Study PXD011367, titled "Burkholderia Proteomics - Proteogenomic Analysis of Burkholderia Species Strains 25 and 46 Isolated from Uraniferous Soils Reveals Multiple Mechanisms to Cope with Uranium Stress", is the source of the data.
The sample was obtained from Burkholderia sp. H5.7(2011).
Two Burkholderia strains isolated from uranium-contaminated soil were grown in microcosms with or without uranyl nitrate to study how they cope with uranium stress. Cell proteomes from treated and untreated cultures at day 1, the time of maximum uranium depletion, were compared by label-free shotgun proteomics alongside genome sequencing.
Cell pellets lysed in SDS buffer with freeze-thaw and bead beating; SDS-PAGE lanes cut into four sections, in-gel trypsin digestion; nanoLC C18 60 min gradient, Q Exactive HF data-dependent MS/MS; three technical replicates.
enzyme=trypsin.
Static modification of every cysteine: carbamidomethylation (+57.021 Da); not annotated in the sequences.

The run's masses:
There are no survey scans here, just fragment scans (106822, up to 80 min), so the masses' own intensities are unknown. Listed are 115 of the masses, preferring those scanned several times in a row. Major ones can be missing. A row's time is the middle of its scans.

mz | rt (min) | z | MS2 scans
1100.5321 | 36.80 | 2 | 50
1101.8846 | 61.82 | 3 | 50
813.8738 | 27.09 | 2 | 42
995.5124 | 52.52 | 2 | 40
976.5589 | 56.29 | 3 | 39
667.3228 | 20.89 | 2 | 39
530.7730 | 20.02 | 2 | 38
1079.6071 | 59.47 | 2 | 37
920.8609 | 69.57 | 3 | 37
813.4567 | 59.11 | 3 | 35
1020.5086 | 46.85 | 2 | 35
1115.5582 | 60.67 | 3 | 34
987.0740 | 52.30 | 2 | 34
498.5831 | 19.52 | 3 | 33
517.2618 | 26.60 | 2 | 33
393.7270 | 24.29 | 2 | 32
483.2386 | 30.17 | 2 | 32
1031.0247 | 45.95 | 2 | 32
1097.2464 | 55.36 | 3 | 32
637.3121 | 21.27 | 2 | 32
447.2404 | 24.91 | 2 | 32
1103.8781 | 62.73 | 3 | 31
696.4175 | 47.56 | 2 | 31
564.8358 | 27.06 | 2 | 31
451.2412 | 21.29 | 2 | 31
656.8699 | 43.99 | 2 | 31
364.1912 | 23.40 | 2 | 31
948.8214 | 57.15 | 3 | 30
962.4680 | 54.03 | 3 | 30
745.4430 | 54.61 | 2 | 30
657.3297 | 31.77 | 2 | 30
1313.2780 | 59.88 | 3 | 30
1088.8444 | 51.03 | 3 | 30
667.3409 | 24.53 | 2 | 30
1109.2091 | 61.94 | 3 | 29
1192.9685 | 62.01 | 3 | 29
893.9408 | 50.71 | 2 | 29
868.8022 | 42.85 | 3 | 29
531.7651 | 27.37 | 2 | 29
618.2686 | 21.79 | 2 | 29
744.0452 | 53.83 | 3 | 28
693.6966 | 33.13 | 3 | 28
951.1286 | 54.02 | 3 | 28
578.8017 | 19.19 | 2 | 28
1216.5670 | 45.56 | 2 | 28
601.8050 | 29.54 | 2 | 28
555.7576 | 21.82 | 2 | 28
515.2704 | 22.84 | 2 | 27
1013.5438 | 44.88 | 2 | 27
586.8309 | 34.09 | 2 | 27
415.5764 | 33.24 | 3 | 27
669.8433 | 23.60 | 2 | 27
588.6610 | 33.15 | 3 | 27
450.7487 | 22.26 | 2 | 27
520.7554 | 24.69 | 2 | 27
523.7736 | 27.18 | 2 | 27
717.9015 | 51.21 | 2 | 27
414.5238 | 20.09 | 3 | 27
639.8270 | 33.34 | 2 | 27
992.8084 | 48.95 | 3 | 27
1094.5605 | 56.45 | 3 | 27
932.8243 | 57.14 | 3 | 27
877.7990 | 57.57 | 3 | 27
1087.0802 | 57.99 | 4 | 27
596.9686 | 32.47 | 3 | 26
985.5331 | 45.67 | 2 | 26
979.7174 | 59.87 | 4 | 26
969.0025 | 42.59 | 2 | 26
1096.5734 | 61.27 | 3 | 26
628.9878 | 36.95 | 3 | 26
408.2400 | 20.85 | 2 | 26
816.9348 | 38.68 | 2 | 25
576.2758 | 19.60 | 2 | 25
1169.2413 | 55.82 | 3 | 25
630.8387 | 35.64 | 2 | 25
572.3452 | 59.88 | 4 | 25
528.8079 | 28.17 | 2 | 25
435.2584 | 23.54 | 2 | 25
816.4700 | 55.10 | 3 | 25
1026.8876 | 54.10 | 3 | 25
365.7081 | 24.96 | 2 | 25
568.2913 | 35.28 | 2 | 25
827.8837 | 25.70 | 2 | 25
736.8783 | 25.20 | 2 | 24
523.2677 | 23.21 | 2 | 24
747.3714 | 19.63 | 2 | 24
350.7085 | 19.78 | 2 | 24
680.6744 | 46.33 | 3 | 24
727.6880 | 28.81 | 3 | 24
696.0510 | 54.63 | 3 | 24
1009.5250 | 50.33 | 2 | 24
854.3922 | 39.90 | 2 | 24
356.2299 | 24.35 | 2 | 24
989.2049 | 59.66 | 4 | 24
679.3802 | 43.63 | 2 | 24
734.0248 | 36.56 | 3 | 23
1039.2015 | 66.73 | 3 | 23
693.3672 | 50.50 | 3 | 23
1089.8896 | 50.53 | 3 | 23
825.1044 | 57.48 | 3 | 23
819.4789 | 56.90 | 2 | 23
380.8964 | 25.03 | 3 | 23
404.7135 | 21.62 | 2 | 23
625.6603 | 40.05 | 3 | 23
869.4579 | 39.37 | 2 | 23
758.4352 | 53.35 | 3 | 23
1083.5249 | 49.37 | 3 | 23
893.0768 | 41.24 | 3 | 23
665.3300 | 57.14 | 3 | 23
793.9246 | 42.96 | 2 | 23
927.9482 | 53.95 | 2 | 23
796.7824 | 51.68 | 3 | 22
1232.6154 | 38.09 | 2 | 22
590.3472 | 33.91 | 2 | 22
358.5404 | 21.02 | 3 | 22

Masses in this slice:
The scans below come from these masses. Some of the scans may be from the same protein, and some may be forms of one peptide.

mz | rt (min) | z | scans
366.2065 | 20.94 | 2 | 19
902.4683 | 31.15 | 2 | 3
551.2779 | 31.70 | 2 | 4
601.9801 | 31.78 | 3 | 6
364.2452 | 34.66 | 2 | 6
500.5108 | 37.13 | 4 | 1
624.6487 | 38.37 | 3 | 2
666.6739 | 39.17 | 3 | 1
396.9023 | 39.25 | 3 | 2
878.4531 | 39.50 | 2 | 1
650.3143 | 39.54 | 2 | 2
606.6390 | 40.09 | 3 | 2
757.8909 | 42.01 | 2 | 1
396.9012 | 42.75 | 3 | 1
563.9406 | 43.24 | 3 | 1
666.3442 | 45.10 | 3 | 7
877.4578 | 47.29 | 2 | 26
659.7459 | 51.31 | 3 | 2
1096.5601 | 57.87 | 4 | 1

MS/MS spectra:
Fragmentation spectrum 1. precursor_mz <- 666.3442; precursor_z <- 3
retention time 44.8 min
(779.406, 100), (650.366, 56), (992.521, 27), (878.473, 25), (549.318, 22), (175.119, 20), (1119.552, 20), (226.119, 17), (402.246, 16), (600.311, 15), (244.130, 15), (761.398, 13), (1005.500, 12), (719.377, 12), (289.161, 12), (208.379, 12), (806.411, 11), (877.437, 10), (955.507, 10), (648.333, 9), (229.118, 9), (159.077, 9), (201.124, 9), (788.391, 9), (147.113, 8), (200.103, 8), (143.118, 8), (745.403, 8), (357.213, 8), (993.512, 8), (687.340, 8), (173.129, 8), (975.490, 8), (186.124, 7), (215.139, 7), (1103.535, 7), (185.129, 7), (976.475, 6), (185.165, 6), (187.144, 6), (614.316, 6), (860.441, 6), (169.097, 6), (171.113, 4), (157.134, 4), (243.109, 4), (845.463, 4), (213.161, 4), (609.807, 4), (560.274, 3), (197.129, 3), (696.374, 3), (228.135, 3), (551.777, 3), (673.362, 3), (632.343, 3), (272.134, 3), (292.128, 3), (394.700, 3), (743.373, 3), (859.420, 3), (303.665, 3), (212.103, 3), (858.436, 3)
Fragment matches: 175.119 -> y1, 289.161 -> y2, 402.246 -> y3, 549.318 -> y4, 650.366 -> y5, 779.406 -> y6, 878.473 -> y7, 992.521 -> y8, 244.130 -> b2, 357.213 -> b3, 648.333 -> b6, 719.377 -> b7, 806.411 -> b8, 877.437 -> b9, 1005.500 -> b10, 1119.552 -> b11, 560.274 -> b11 2+, 609.807 -> b12 2+, 272.134 -> y2-NH3, 632.343 -> y5-H2O, 761.398 -> y6-H2O, 975.490 -> y8-NH3, 1103.535 -> y9-NH3, 551.777 -> y9-H2O 2+, 226.119 -> b2-H2O, 788.391 -> b8-H2O, 394.700 -> b8-H2O 2+, 859.420 -> b9-H2O, 143.118 -> int IG-CO, 159.077 -> int AS, 171.113 -> int IG, 200.103 -> int AQ, 201.124 -> int VE-CO, 228.135 -> int LN, 229.118 -> int VE, 243.109 -> int QN, 292.128 -> int GSF
Top hit: DKIGSFASAQNVETFLNR
Confidence: 99%
Competing matches: n/a
Protein: EvpB family type VI secretion protein (WK57_02250, A0A119IE23, Burkholderia ubonensis)

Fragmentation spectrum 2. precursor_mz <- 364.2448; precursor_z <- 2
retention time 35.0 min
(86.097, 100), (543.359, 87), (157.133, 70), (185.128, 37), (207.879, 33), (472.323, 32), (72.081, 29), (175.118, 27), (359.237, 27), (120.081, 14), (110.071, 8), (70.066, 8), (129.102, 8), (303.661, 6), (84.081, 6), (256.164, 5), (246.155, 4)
Fragment matches: 175.118 -> y1, 246.155 -> y2, 359.237 -> y3, 472.323 -> y4, 543.359 -> y5, 185.128 -> b2, 256.164 -> b3, 157.133 -> a2, 86.097 -> imm L/I
Top hit: ALALLAR
Confidence: 85%
Competing matches: another sequence or form 15%

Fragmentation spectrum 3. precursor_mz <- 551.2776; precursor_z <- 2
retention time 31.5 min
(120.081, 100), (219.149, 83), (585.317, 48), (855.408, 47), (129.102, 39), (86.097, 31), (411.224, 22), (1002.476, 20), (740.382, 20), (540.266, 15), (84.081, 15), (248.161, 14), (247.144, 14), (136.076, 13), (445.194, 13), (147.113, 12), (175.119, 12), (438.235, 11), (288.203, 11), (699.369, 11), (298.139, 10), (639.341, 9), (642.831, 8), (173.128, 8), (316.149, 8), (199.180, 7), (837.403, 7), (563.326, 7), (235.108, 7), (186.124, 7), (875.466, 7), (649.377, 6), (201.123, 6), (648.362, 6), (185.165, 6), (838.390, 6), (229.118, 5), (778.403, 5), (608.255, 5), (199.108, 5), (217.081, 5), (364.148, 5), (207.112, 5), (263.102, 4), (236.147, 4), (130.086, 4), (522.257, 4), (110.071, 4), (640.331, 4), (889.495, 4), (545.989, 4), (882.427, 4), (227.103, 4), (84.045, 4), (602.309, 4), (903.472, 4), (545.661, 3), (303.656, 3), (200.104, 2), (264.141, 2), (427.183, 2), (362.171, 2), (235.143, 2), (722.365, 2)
Fragment matches: 147.113 -> y1, 248.161 -> y2, 411.224 -> y3, 540.266 -> y4, 639.341 -> y5, 740.382 -> y6, 855.408 -> y7, 1002.476 -> y8, 247.144 -> b2, 362.171 -> b3, 129.102 -> y1-H2O, 130.086 -> y1-NH3, 522.257 -> y4-H2O, 722.365 -> y6-H2O, 837.403 -> y7-H2O, 838.390 -> y7-NH3, 219.149 -> a2, 173.128 -> int TV-CO, 201.123 -> int TV, 217.081 -> int DT, 229.118 -> int VE, 235.108 -> int FD-CO, 263.102 -> int FD, 298.139 -> int DTV-H2O, 316.149 -> int DTV, 364.148 -> int FDT, 445.194 -> int DTVE, 84.045 -> imm E-H2O, 84.081 -> imm K-NH3, 120.081 -> imm F, 136.076 -> imm Y
Top hit: VFDTVEYTK
Confidence: 99%
Competing matches: n/a
Protein: EvpB family type VI secretion protein (WK57_02250, A0A119IE23, Burkholderia ubonensis)

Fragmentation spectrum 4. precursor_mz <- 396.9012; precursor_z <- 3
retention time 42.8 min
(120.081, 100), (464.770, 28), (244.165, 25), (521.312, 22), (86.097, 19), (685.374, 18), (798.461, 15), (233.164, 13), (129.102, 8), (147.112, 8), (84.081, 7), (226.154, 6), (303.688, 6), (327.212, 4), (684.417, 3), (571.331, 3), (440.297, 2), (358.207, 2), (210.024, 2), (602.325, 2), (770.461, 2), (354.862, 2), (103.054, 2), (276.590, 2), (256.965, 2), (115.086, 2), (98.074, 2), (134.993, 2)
Fragment matches: 147.112 -> y1, 244.165 -> y2, 358.207 -> y3, 602.325 -> y5, 464.770 -> y8 2+, 521.312 -> y9 2+, 684.417 -> b6, 129.102 -> y1-H2O, 226.154 -> y2-H2O, 233.164 -> a2, 327.212 -> int LGR, 440.297 -> int LGRL, 84.081 -> imm K-NH3, 86.097 -> imm L/I, 120.081 -> imm F
Top hit: FLGRLPFNPK
Confidence: 99%
Competing matches: n/a
Protein: EvpB family type VI secretion protein (WK57_02250, A0A119IE23, Burkholderia ubonensis)

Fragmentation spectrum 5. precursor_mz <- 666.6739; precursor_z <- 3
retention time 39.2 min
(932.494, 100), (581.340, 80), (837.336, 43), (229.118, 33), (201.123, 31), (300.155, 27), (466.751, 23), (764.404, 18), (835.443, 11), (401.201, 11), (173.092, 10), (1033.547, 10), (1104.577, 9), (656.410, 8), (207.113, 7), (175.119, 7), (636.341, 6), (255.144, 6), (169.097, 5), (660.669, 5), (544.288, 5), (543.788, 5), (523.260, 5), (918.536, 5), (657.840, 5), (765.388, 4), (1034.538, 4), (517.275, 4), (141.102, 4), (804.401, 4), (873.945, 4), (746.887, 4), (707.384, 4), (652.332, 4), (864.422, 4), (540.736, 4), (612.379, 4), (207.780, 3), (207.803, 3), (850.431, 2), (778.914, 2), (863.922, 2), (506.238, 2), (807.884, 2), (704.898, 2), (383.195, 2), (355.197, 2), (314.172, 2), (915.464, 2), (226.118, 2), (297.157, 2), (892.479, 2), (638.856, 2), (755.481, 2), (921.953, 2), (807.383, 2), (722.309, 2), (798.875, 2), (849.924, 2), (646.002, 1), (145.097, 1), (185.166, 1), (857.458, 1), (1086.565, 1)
Fragment matches: 175.119 -> y1, 656.410 -> y6, 755.481 -> y7, 918.536 -> y8, 581.340 -> y10 2+, 638.856 -> y11 2+, 746.887 -> y13 2+, 804.401 -> y14 2+, 506.238 -> b4, 722.309 -> b6, 837.336 -> b7, 540.736 -> b9 2+, 807.383 -> b14 2+, 863.922 -> b15 2+, 255.144 -> y2-NH3, 873.945 -> y15-NH3 2+, 798.875 -> b14-NH3 2+, 207.113 -> a2, 660.669 -> p-H2O 3+, 807.884 -> b14 2+ isotope, 864.422 -> b15 2+ isotope
Top hit: SFRDSEDSRYVGLTLPR
Confidence: 99%
Competing matches: n/a
Protein: EvpB family type VI secretion protein (WK57_02250, A0A119IE23, Burkholderia ubonensis)
Probable second peptide in the scan: DLATPAGALANYR, charge 2, m/z 666.85; its peaks: 229.118 -> b2, 300.155 -> b3, 401.201 -> b4, 523.260 -> y4, 636.341 -> y5, 707.384 -> y6, 764.404 -> y7, 835.443 -> y8, 932.494 -> y9, 1033.547 -> y10, 1104.577 -> y11

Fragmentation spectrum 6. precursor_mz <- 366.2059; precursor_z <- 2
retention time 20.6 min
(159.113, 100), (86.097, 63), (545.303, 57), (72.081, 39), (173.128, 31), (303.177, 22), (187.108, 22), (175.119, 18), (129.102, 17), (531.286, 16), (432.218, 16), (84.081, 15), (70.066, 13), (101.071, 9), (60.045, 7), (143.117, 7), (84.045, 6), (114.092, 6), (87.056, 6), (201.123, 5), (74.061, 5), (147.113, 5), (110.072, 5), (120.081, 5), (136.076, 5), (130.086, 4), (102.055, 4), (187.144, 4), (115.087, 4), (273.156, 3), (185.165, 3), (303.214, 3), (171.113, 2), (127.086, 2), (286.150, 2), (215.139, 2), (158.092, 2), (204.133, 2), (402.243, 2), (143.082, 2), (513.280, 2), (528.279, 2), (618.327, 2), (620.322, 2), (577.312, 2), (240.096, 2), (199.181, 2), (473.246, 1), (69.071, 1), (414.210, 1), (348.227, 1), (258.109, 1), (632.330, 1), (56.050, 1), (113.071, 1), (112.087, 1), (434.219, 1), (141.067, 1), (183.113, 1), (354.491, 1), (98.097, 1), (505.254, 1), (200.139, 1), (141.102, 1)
Fragment matches: no assignments
Top hit: unassigned

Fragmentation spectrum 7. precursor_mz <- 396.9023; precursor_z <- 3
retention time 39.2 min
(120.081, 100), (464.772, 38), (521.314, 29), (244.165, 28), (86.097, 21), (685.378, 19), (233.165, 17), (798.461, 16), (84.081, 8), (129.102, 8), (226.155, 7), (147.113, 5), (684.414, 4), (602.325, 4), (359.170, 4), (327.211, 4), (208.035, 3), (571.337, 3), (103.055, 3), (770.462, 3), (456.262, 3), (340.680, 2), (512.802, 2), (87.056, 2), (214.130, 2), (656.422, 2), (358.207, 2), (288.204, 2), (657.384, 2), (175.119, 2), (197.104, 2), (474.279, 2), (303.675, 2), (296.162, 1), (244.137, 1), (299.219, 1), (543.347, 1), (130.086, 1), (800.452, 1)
The same precursor as scan 4, but 4 min earlier. Shared peaks include that scan's b6, y1, y2, y3, y5, y8 2+ and y9 2+.
Fragment matches: 147.113 -> y1, 244.165 -> y2, 358.207 -> y3, 602.325 -> y5, 464.772 -> y8 2+, 521.314 -> y9 2+, 474.279 -> b4, 684.414 -> b6, 129.102 -> y1-H2O, 130.086 -> y1-NH3, 226.155 -> y2-H2O, 456.262 -> y8-NH3 2+, 512.802 -> y9-NH3 2+, 233.165 -> a2, 656.422 -> a6, 214.130 -> int GR, 327.211 -> int LGR, 359.170 -> int PFN, 84.081 -> imm K-NH3, 86.097 -> imm L/I, 87.056 -> imm N, 120.081 -> imm F
Top hit: FLGRLPFNPK
Confidence: 99%
Competing matches: n/a
Protein: EvpB family type VI secretion protein (WK57_02250, A0A119IE23, Burkholderia ubonensis)

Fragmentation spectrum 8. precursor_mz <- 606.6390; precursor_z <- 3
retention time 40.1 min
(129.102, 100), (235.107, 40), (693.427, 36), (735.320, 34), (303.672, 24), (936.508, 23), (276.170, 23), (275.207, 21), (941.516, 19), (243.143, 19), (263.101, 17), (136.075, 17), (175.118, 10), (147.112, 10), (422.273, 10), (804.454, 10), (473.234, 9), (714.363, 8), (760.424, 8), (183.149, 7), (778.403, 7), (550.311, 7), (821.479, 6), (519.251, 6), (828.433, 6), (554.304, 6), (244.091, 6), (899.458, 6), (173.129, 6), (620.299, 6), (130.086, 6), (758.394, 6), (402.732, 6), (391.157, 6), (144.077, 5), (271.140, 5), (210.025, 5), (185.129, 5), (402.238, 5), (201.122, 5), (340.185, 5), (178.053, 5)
Fragment matches: 147.112 -> y1, 275.207 -> y2, 422.273 -> y3, 693.427 -> y6, 821.479 -> y7, 936.508 -> y8, 714.363 -> y13 2+, 778.403 -> y14 2+, 263.101 -> b2, 519.251 -> b5, 735.320 -> b7, 129.102 -> y1-H2O, 130.086 -> y1-NH3, 804.454 -> y7-NH3, 402.238 -> y7-H2O 2+, 402.732 -> y7-NH3 2+, 235.107 -> a2, 185.129 -> int AL, 244.091 -> int DQ, 276.170 -> int FK, 391.157 -> int FDQ
Top hit: DFKGASEFDQSALFKK
Confidence: 99%
Competing matches: n/a
Protein: a variant or close relative of EvpB family type VI secretion protein (WK57_02250, A0A119IE23, Burkholderia ubonensis)

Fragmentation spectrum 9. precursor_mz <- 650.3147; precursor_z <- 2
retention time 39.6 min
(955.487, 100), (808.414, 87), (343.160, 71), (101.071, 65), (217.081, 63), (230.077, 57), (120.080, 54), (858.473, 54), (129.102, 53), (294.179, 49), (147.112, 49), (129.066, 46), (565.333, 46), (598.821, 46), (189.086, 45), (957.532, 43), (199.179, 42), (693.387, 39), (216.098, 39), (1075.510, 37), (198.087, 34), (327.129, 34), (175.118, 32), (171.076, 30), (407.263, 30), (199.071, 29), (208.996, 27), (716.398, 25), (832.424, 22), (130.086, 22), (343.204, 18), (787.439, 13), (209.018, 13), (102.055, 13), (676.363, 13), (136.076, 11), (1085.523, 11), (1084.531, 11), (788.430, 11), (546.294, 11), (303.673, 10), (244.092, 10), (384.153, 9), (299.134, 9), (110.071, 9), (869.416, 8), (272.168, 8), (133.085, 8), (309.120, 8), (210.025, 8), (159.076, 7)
Fragment matches: 147.112 -> y1, 294.179 -> y2, 407.263 -> y3, 565.333 -> y5, 693.387 -> y6, 808.414 -> y7, 955.487 -> y8, 1084.531 -> y9, 129.066 -> b2, 216.098 -> b3, 129.102 -> y1-H2O, 130.086 -> y1-NH3, 676.363 -> y6-NH3, 198.087 -> b3-H2O, 327.129 -> b4-H2O, 101.071 -> a2, 159.076 -> int AS, 189.086 -> int SE-CO, 199.071 -> int SE-H2O, 217.081 -> int SE, 244.092 -> int DQ, 102.055 -> imm E, 120.080 -> imm F
Top hit: GASEFDQSALFK
Confidence: 99%
Competing matches: n/a
Protein: a variant or close relative of EvpB family type VI secretion protein (WK57_02250, A0A119IE23, Burkholderia ubonensis)
Probable second peptide in the scan: NDIVAAAVLSGNR, charge 2, m/z 650.36; its peaks: 175.118 -> y1, 230.077 -> b2, 343.160 -> b3, 546.294 -> y5, 787.439 -> y8, 858.473 -> y9

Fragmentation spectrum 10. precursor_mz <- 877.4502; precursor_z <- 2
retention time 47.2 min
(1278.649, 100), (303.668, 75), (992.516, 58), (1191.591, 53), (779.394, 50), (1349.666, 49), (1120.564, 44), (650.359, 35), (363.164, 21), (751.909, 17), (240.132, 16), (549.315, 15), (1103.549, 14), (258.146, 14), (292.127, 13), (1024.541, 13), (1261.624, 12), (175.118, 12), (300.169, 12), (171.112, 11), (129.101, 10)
Against scan 1, this peptide measures about 243.12 Da lighter. Shared peaks include scan 1's y1, y4, y5, y6 and y8.
Fragment matches: 175.118 -> y1, 549.315 -> y4, 650.359 -> y5, 779.394 -> y6, 992.516 -> y8, 1120.564 -> y9, 1191.591 -> y10, 1278.649 -> y11, 1349.666 -> y12, 171.112 -> b2, 258.146 -> b3, 1103.549 -> y9-NH3, 1261.624 -> y11-NH3, 240.132 -> b3-H2O, 292.127 -> int GSF, 363.164 -> int GSFA
Top hit: IGSFASAQNVETFLNR
Confidence: 99%
Competing matches: n/a
Protein: EvpB family type VI secretion protein (WK57_02250, A0A119IE23, Burkholderia ubonensis)

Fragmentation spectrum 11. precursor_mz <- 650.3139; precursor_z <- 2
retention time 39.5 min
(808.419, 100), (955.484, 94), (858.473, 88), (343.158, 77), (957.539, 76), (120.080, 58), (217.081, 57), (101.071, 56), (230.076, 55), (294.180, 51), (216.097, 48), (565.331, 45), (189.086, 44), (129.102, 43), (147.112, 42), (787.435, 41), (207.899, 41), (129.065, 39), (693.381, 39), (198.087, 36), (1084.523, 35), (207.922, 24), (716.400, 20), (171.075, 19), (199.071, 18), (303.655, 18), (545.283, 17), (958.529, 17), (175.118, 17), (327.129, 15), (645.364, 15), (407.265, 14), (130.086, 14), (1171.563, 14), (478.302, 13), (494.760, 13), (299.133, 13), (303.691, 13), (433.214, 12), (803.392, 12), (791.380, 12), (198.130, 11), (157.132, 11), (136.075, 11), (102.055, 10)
The same precursor as scan 9 and at about the same time. Shared peaks include scan 9's y1, y2, y3, y5, y6, y7, y8 and y9.
Fragment matches: 147.112 -> y1, 294.180 -> y2, 407.265 -> y3, 478.302 -> y4, 565.331 -> y5, 693.381 -> y6, 808.419 -> y7, 955.484 -> y8, 1084.523 -> y9, 1171.563 -> y10, 129.065 -> b2, 216.097 -> b3, 129.102 -> y1-H2O, 130.086 -> y1-NH3, 791.380 -> y7-NH3, 198.087 -> b3-H2O, 327.129 -> b4-H2O, 101.071 -> a2, 189.086 -> int SE-CO, 199.071 -> int SE-H2O, 217.081 -> int SE, 102.055 -> imm E, 120.080 -> imm F
Top hit: GASEFDQSALFK
Confidence: 99%
Competing matches: n/a
Protein: a variant or close relative of EvpB family type VI secretion protein (WK57_02250, A0A119IE23, Burkholderia ubonensis)
Probable second peptide in the scan: NDIVAAAVLSGNR, charge 2, m/z 650.36; its peaks: 175.118 -> y1, 230.076 -> b2, 343.158 -> b3, 433.214 -> y4, 645.364 -> y6, 716.400 -> y7, 787.435 -> y8, 858.473 -> y9, 957.539 -> y10

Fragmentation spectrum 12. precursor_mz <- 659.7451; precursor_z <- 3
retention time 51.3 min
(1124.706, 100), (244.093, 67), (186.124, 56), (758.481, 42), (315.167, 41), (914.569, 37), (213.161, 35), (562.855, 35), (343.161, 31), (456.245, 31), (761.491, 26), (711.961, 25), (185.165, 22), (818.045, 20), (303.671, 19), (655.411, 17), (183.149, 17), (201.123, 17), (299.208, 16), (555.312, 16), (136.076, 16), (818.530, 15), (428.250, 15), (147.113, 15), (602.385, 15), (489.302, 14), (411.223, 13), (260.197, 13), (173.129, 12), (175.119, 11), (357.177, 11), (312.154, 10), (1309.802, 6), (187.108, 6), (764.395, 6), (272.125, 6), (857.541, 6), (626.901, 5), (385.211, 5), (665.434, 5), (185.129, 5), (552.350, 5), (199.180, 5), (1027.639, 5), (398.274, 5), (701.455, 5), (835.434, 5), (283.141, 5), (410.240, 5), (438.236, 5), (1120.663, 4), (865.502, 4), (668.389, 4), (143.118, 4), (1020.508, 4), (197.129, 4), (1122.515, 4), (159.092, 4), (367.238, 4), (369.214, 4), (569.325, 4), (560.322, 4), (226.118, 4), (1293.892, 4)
Fragment matches: 147.113 -> y1, 260.197 -> y2, 489.302 -> y5, 602.385 -> y6, 701.455 -> y7, 758.481 -> y8, 857.541 -> y9, 914.569 -> y10, 1027.639 -> y11, 1124.706 -> y12, 562.855 -> y12 2+, 626.901 -> y13 2+, 1309.802 -> y14, 655.411 -> y14 2+, 711.961 -> y15 2+, 761.491 -> y16 2+, 818.045 -> y17 2+, 244.093 -> b3, 343.161 -> b4, 456.245 -> b5, 555.312 -> b6, 668.389 -> b7, 1120.663 -> b12, 438.236 -> b5-H2O, 315.167 -> a4, 428.250 -> a5, 173.129 -> int LS-CO, 185.129 -> int AL, 185.165 -> int VL-CO, 186.124 -> int GK, 201.123 -> int LS, 213.161 -> int VL, 272.125 -> int GDV, 299.208 -> int LGK, 398.274 -> int VLGK
Top hit: AGDVLVLGKPLGVGVLSAALK
Confidence: 99%
Competing matches: n/a
Protein: Selenide, water dikinase (selD, A0A1B4Q3A5, Burkholderia cepacia)

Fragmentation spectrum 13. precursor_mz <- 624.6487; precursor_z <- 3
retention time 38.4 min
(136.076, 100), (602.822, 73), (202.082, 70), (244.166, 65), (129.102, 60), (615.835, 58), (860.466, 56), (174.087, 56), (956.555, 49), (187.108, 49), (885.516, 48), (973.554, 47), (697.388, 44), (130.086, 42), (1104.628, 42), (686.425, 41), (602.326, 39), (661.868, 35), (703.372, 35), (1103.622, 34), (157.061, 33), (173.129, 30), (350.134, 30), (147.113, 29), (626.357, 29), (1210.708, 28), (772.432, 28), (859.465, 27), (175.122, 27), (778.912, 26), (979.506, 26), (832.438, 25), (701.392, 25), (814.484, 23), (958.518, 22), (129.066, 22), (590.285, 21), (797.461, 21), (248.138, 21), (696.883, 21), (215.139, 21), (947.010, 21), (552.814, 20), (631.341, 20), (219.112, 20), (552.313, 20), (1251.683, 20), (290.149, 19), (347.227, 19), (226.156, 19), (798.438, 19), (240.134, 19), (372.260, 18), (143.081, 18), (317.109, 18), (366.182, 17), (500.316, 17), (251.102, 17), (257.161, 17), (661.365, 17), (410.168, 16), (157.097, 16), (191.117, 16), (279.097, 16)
Fragment matches: 147.113 -> y1, 244.166 -> y2, 372.260 -> y3, 500.316 -> y4, 686.425 -> y6, 814.484 -> y7, 885.516 -> y8, 956.555 -> y9, 1103.622 -> y10, 552.313 -> y10 2+, 661.365 -> y12 2+, 696.883 -> y13 2+, 202.082 -> b2, 317.109 -> b3, 129.102 -> y1-H2O, 130.086 -> y1-NH3, 226.156 -> y2-H2O, 174.087 -> a2, 290.149 -> int AAF, 350.134 -> int DYA, 366.182 -> int AFF, 136.076 -> imm Y, 552.814 -> y10 2+ isotope, 1104.628 -> y10 isotope
Top hit: NSDYAAFFAAQSVQKPK
Confidence: 99%
Competing matches: n/a
Protein: EvpB family type VI secretion protein (WK57_02250, A0A119IE23, Burkholderia ubonensis)

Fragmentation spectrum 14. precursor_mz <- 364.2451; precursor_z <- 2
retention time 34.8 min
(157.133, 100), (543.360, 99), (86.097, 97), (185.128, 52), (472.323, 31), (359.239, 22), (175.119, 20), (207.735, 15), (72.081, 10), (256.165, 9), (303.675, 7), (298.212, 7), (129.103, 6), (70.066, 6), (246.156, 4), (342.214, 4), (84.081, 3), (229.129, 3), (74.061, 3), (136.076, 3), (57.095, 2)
Same precursor as scan 2 and at about the same time. The peaks in common include scan 2's b2, b3, y1, y2, y3, y4 and y5.
Fragment matches: 175.119 -> y1, 246.156 -> y2, 359.239 -> y3, 472.323 -> y4, 543.360 -> y5, 185.128 -> b2, 256.165 -> b3, 229.129 -> y2-NH3, 342.214 -> y3-NH3, 157.133 -> a2, 298.212 -> int LAL, 86.097 -> imm L/I
Top hit: ALALLAR
Confidence: 85%
Competing matches: another sequence or form 15%

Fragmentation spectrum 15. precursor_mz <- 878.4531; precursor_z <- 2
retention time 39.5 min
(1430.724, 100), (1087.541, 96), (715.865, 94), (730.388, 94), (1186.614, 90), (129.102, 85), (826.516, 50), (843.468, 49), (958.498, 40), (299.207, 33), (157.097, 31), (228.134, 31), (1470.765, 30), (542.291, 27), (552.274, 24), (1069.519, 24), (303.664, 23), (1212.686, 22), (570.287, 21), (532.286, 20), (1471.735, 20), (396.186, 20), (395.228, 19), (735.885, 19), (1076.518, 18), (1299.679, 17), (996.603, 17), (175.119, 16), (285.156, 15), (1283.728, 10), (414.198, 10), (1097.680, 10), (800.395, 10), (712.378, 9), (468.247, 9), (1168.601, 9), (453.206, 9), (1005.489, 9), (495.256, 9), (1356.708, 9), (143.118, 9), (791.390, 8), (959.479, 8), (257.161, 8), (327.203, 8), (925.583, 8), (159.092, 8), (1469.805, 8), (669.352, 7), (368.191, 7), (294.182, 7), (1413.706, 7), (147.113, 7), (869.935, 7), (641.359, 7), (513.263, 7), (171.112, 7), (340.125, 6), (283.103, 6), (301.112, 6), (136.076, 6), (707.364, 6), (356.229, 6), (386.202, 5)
Fragment matches: 147.113 -> y1, 294.182 -> y2, 395.228 -> y3, 532.286 -> y4, 730.388 -> y6, 843.468 -> y7, 958.498 -> y8, 1087.541 -> y9, 1186.614 -> y10, 1299.679 -> y11, 1356.708 -> y12, 707.364 -> y13 2+, 1470.765 -> y14, 735.885 -> y14 2+, 800.395 -> y15 2+, 157.097 -> b2, 570.287 -> b7, 669.352 -> b8, 712.378 -> y6-H2O, 1069.519 -> y9-H2O, 1168.601 -> y10-H2O, 791.390 -> y15-H2O 2+, 552.274 -> b7-H2O, 129.102 -> a2, 542.291 -> a7, 641.359 -> a8, 869.935 -> p-NH3 2+, 143.118 -> int GL-CO, 171.112 -> int GL, 228.134 -> int GGL, 285.156 -> int GGGL, 301.112 -> int EGGG, 327.203 -> int GGLV
Top hit: GVEGGGLVEDLPTHTFK
Confidence: 99%
Competing matches: n/a
Protein: EvpB family type VI secretion protein (WK57_02250, A0A119IE23, Burkholderia ubonensis) (or a close relative)

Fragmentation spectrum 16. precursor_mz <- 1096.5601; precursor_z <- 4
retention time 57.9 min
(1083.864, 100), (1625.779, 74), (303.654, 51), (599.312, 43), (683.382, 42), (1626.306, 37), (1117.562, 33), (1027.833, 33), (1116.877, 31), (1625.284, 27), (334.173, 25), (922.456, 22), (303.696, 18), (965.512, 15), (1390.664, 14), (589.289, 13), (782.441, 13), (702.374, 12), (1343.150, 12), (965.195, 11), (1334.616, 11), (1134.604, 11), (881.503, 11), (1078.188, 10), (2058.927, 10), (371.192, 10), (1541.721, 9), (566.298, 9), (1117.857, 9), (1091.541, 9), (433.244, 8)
Fragment matches: no assignments
Top hit: unassigned

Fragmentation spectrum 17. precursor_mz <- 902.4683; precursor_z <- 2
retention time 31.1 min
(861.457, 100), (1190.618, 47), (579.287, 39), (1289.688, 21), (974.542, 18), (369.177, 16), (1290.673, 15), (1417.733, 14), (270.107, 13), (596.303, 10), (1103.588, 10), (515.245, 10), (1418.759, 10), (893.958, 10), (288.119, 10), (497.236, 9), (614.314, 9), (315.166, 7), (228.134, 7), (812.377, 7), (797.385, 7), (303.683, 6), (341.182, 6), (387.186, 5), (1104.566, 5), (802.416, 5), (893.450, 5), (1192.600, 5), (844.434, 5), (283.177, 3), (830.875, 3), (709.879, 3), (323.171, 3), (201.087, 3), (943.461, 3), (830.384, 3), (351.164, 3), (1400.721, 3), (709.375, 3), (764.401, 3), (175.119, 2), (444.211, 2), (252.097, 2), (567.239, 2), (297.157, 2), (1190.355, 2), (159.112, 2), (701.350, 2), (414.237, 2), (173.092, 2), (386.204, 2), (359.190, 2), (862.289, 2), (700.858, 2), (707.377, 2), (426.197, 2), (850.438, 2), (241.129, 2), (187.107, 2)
Fragment matches: 175.119 -> y1, 579.287 -> y5, 707.377 -> y6, 764.401 -> y7, 861.457 -> y8, 974.542 -> y9, 1103.588 -> y10, 1190.618 -> y11, 1289.688 -> y12, 1417.733 -> y13, 709.375 -> y13 2+, 802.416 -> y15 2+, 201.087 -> b2, 288.119 -> b3, 387.186 -> b4, 515.245 -> b5, 614.314 -> b6, 701.350 -> b7, 830.384 -> b8, 943.461 -> b9, 844.434 -> y8-NH3, 1400.721 -> y13-NH3, 700.858 -> y13-NH3 2+, 270.107 -> b3-H2O, 369.177 -> b4-H2O, 497.236 -> b5-H2O, 596.303 -> b6-H2O, 812.377 -> b8-H2O, 173.092 -> a2, 359.190 -> a4, 893.450 -> p-H2O 2+, 893.958 -> p-NH3 2+, 159.112 -> int SV-CO, 187.107 -> int SV, 228.134 -> int VQ, 283.177 -> int PGK, 297.157 -> int SVQ-H2O, 315.166 -> int SVQ, 386.204 -> int ASVQ, 414.237 -> int SVQV, 444.211 -> int QVSE, 709.879 -> y13 2+ isotope
Top hit: EASVQVSEIPGKPGSYR
Confidence: 99%
Competing matches: n/a
Protein: EvpB family type VI secretion protein (WK57_02250, A0A119IE23, Burkholderia ubonensis)

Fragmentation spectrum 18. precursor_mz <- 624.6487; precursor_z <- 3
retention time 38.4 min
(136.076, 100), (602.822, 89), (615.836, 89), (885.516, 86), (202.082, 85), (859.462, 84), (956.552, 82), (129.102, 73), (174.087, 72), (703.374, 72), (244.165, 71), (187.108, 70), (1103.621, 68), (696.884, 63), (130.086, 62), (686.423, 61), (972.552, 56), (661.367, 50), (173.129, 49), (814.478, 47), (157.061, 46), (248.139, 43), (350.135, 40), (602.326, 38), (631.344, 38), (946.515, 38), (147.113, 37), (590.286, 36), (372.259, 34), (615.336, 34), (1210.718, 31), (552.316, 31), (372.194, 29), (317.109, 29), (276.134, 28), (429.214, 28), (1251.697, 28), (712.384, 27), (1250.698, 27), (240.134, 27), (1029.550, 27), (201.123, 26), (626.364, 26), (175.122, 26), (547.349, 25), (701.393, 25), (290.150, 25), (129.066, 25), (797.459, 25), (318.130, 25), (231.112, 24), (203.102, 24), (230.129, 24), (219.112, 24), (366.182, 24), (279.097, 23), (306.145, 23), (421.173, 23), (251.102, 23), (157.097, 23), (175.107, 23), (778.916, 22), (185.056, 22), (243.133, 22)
The same precursor as scan 13 and at about the same time. Shared peaks include scan 13's y6, y7, y8, y9, y10, y10 2+, y12 2+ and y13 2+.
Fragment matches: 147.113 -> y1, 244.165 -> y2, 372.259 -> y3, 686.423 -> y6, 814.478 -> y7, 885.516 -> y8, 956.552 -> y9, 1103.621 -> y10, 552.316 -> y10 2+, 1250.698 -> y11, 661.367 -> y12 2+, 696.884 -> y13 2+, 202.082 -> b2, 317.109 -> b3, 129.102 -> y1-H2O, 130.086 -> y1-NH3, 797.459 -> y7-NH3, 185.056 -> b2-NH3, 174.087 -> a2, 290.150 -> int AAF, 306.145 -> int YAA, 350.135 -> int DYA, 366.182 -> int AFF, 421.173 -> int DYAA, 136.076 -> imm Y, 1251.697 -> y11 isotope
Top hit: NSDYAAFFAAQSVQKPK
Confidence: 99%
Competing matches: n/a
Protein: EvpB family type VI secretion protein (WK57_02250, A0A119IE23, Burkholderia ubonensis)

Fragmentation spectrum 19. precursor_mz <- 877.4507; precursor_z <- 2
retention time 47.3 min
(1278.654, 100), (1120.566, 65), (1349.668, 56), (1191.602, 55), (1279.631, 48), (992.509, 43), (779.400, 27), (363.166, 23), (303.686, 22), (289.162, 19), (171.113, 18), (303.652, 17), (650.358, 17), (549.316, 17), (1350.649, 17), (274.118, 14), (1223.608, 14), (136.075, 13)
The same precursor as scan 10 and at about the same time. Shared peaks include that scan's y4, y5, y6, y8, y9, y10, y11 and y12.
Fragment matches: 289.162 -> y2, 549.316 -> y4, 650.358 -> y5, 779.400 -> y6, 992.509 -> y8, 1120.566 -> y9, 1191.602 -> y10, 1278.654 -> y11, 1349.668 -> y12, 171.113 -> b2, 363.166 -> int GSFA
Top hit: IGSFASAQNVETFLNR
Confidence: 99%
Competing matches: n/a
Protein: EvpB family type VI secretion protein (WK57_02250, A0A119IE23, Burkholderia ubonensis)

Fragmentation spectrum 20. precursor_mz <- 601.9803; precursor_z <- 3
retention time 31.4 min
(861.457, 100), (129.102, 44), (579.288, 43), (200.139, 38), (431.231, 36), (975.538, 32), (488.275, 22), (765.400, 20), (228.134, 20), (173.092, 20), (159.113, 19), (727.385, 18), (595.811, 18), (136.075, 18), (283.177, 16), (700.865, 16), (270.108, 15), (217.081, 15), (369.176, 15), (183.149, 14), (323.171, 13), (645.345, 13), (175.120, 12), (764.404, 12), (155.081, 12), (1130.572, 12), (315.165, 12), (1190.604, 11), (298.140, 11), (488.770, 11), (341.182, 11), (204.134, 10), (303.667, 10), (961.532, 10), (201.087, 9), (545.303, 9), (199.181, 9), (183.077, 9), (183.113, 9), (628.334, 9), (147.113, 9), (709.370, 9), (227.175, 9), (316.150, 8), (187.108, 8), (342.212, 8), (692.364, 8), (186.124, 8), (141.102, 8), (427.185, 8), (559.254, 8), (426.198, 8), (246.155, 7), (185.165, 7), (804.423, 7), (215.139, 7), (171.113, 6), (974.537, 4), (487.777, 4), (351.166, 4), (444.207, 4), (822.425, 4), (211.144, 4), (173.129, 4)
Same neutral mass as scan 17, at another charge and at about the same time. Shared peaks include that scan's b2, y1, y5, y7, y8, y9, y11 and y13 2+.
Fragment matches: 175.120 -> y1, 579.288 -> y5, 764.404 -> y7, 861.457 -> y8, 431.231 -> y8 2+, 974.537 -> y9, 487.777 -> y9 2+, 1190.604 -> y11, 595.811 -> y11 2+, 645.345 -> y12 2+, 709.370 -> y13 2+, 201.087 -> b2, 700.865 -> y13-NH3 2+, 183.077 -> b2-H2O, 270.108 -> b3-H2O, 369.176 -> b4-H2O, 173.092 -> a2, 155.081 -> int PG, 159.113 -> int SV-CO, 183.149 -> int IP-CO, 186.124 -> int GK, 187.108 -> int SV, 200.139 -> int VQ-CO, 211.144 -> int IP, 217.081 -> int SE, 228.134 -> int VQ, 283.177 -> int PGK, 298.140 -> int VSE-H2O, 315.165 -> int SVQ, 316.150 -> int VSE, 444.207 -> int QVSE, 136.075 -> imm Y
Top hit: EASVQVSEIPGKPGSYR
Confidence: 99%
Competing matches: n/a
Protein: EvpB family type VI secretion protein (WK57_02250, A0A119IE23, Burkholderia ubonensis)

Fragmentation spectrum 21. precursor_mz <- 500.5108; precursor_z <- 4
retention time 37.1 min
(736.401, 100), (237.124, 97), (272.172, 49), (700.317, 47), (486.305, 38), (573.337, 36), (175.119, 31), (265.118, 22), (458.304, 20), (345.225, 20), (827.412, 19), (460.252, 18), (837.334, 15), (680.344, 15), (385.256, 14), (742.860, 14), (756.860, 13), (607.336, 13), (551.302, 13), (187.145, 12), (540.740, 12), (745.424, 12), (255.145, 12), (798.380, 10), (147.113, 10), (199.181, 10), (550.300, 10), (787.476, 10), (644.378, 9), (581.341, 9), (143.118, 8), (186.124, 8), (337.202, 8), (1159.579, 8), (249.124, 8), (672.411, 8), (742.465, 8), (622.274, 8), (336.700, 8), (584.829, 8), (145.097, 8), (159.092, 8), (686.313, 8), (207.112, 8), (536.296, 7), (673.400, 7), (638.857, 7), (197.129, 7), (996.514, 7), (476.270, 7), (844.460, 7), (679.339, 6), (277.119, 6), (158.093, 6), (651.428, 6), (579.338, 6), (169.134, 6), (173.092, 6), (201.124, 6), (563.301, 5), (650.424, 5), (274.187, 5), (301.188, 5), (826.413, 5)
Fragment matches: 175.119 -> y1, 272.172 -> y2, 385.256 -> y3, 486.305 -> y4, 581.341 -> y10 2+, 638.857 -> y11 2+, 837.334 -> b7, 540.740 -> b9 2+, 622.274 -> b10 2+, 700.317 -> b12 2+, 756.860 -> b13 2+, 158.093 -> y1-NH3, 255.145 -> y2-NH3, 798.380 -> b14-H2O 2+, 207.112 -> a2
Top hit: SFRDSEDSRYVGLTLPR at M+1
Confidence: 99%
Competing matches: n/a
Protein: EvpB family type VI secretion protein (WK57_02250, A0A119IE23, Burkholderia ubonensis)

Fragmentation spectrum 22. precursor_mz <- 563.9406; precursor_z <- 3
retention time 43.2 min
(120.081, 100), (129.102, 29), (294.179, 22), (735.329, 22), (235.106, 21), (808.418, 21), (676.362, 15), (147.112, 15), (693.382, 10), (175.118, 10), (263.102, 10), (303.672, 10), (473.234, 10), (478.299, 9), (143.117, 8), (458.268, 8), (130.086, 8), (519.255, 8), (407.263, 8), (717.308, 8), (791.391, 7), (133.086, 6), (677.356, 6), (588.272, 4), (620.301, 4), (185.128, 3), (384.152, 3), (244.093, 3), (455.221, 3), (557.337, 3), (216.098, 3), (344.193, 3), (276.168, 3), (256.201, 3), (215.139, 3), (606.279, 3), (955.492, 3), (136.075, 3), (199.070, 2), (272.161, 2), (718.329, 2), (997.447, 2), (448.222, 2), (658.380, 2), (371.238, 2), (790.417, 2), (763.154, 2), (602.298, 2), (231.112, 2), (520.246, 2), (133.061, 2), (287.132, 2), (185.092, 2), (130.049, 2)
Against scan 8, this peptide measures about 128.10 Da lighter. The peaks in common include scan 8's b2, b5, b7 and y1. Shifted by that mass: that scan's y3 to 294.179 (y2 here), y7 to 693.382 (y6 here), y8 to 808.418 (y7 here).
Fragment matches: 147.112 -> y1, 294.179 -> y2, 407.263 -> y3, 478.299 -> y4, 693.382 -> y6, 808.418 -> y7, 955.492 -> y8, 263.102 -> b2, 448.222 -> b4, 519.255 -> b5, 606.279 -> b6, 735.329 -> b7, 129.102 -> y1-H2O, 130.086 -> y1-NH3, 276.168 -> y2-H2O, 676.362 -> y6-NH3, 790.417 -> y7-H2O, 791.391 -> y7-NH3, 216.098 -> b4-NH3 2+, 588.272 -> b6-H2O, 717.308 -> b7-H2O, 235.106 -> a2, 185.128 -> int AL, 244.093 -> int DQ, 272.161 -> int SAL, 287.132 -> int QSA, 344.193 -> int KGAS, 120.081 -> imm F
Top hit: DFKGASEFDQSALFK
Confidence: 99%
Competing matches: n/a
Protein: a variant or close relative of EvpB family type VI secretion protein (WK57_02250, A0A119IE23, Burkholderia ubonensis)

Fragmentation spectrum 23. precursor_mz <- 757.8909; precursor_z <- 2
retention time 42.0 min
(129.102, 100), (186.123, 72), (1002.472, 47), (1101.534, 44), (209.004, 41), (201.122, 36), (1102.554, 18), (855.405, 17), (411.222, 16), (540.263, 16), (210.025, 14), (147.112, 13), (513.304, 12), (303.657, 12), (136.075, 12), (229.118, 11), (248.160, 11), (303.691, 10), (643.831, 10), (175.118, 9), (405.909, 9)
Against scan 3, this peptide measures about 413.23 Da heavier. Recurring here: that scan's y1, y2, y3, y4, y7 and y8.
Fragment matches: 147.112 -> y1, 248.160 -> y2, 411.222 -> y3, 540.263 -> y4, 855.405 -> y7, 1002.472 -> y8, 1101.534 -> y9, 643.831 -> y11 2+, 229.118 -> b2, 513.304 -> b5, 129.102 -> y1-H2O, 201.122 -> a2, 186.123 -> int GK, 136.075 -> imm Y
Top hit: DLGKVFDTVEYTK
Confidence: 99%
Competing matches: n/a
Protein: EvpB family type VI secretion protein (WK57_02250, A0A119IE23, Burkholderia ubonensis)

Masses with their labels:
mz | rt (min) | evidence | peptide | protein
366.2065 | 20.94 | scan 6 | unknown | -
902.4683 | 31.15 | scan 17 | EASVQVSEIPGKPGSYR | EvpB family type VI secretion protein (A0A119IE23)
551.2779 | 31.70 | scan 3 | VFDTVEYTK | EvpB family type VI secretion protein (A0A119IE23)
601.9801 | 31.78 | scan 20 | EASVQVSEIPGKPGSYR | EvpB family type VI secretion protein (A0A119IE23)
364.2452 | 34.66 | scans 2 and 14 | ALALLAR | -
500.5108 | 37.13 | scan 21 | SFRDSEDSRYVGLTLPR at M+1 | EvpB family type VI secretion protein (A0A119IE23)
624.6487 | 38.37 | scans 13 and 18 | NSDYAAFFAAQSVQKPK | EvpB family type VI secretion protein (A0A119IE23)
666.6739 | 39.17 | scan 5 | SFRDSEDSRYVGLTLPR | EvpB family type VI secretion protein (A0A119IE23)
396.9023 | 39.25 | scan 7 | FLGRLPFNPK | EvpB family type VI secretion protein (A0A119IE23)
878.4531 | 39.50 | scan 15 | GVEGGGLVEDLPTHTFK | EvpB family type VI secretion protein (A0A119IE23) (or a close relative)
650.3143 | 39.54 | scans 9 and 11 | GASEFDQSALFK | a variant or close relative of EvpB family type VI secretion protein (A0A119IE23)
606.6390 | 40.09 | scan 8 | DFKGASEFDQSALFKK | a variant or close relative of EvpB family type VI secretion protein (A0A119IE23)
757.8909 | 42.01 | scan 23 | DLGKVFDTVEYTK | EvpB family type VI secretion protein (A0A119IE23)
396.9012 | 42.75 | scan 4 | FLGRLPFNPK | EvpB family type VI secretion protein (A0A119IE23)
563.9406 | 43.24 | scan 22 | DFKGASEFDQSALFK | a variant or close relative of EvpB family type VI secretion protein (A0A119IE23)
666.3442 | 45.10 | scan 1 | DKIGSFASAQNVETFLNR | EvpB family type VI secretion protein (A0A119IE23)
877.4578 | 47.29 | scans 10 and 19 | IGSFASAQNVETFLNR | EvpB family type VI secretion protein (A0A119IE23)
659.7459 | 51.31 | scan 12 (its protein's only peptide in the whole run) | AGDVLVLGKPLGVGVLSAALK | selD (rests on one peptide)
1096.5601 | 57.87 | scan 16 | unknown | -

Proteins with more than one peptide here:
- Scans 1, 3, 4, 5, 7, 8, 9, 10, 11, 13, 15, 17, 18, 19, 20, 21, 22 and 23: 12 peptides of EvpB family type VI secretion protein (WK57_02250, A0A119IE23, Burkholderia ubonensis) or of its close relatives.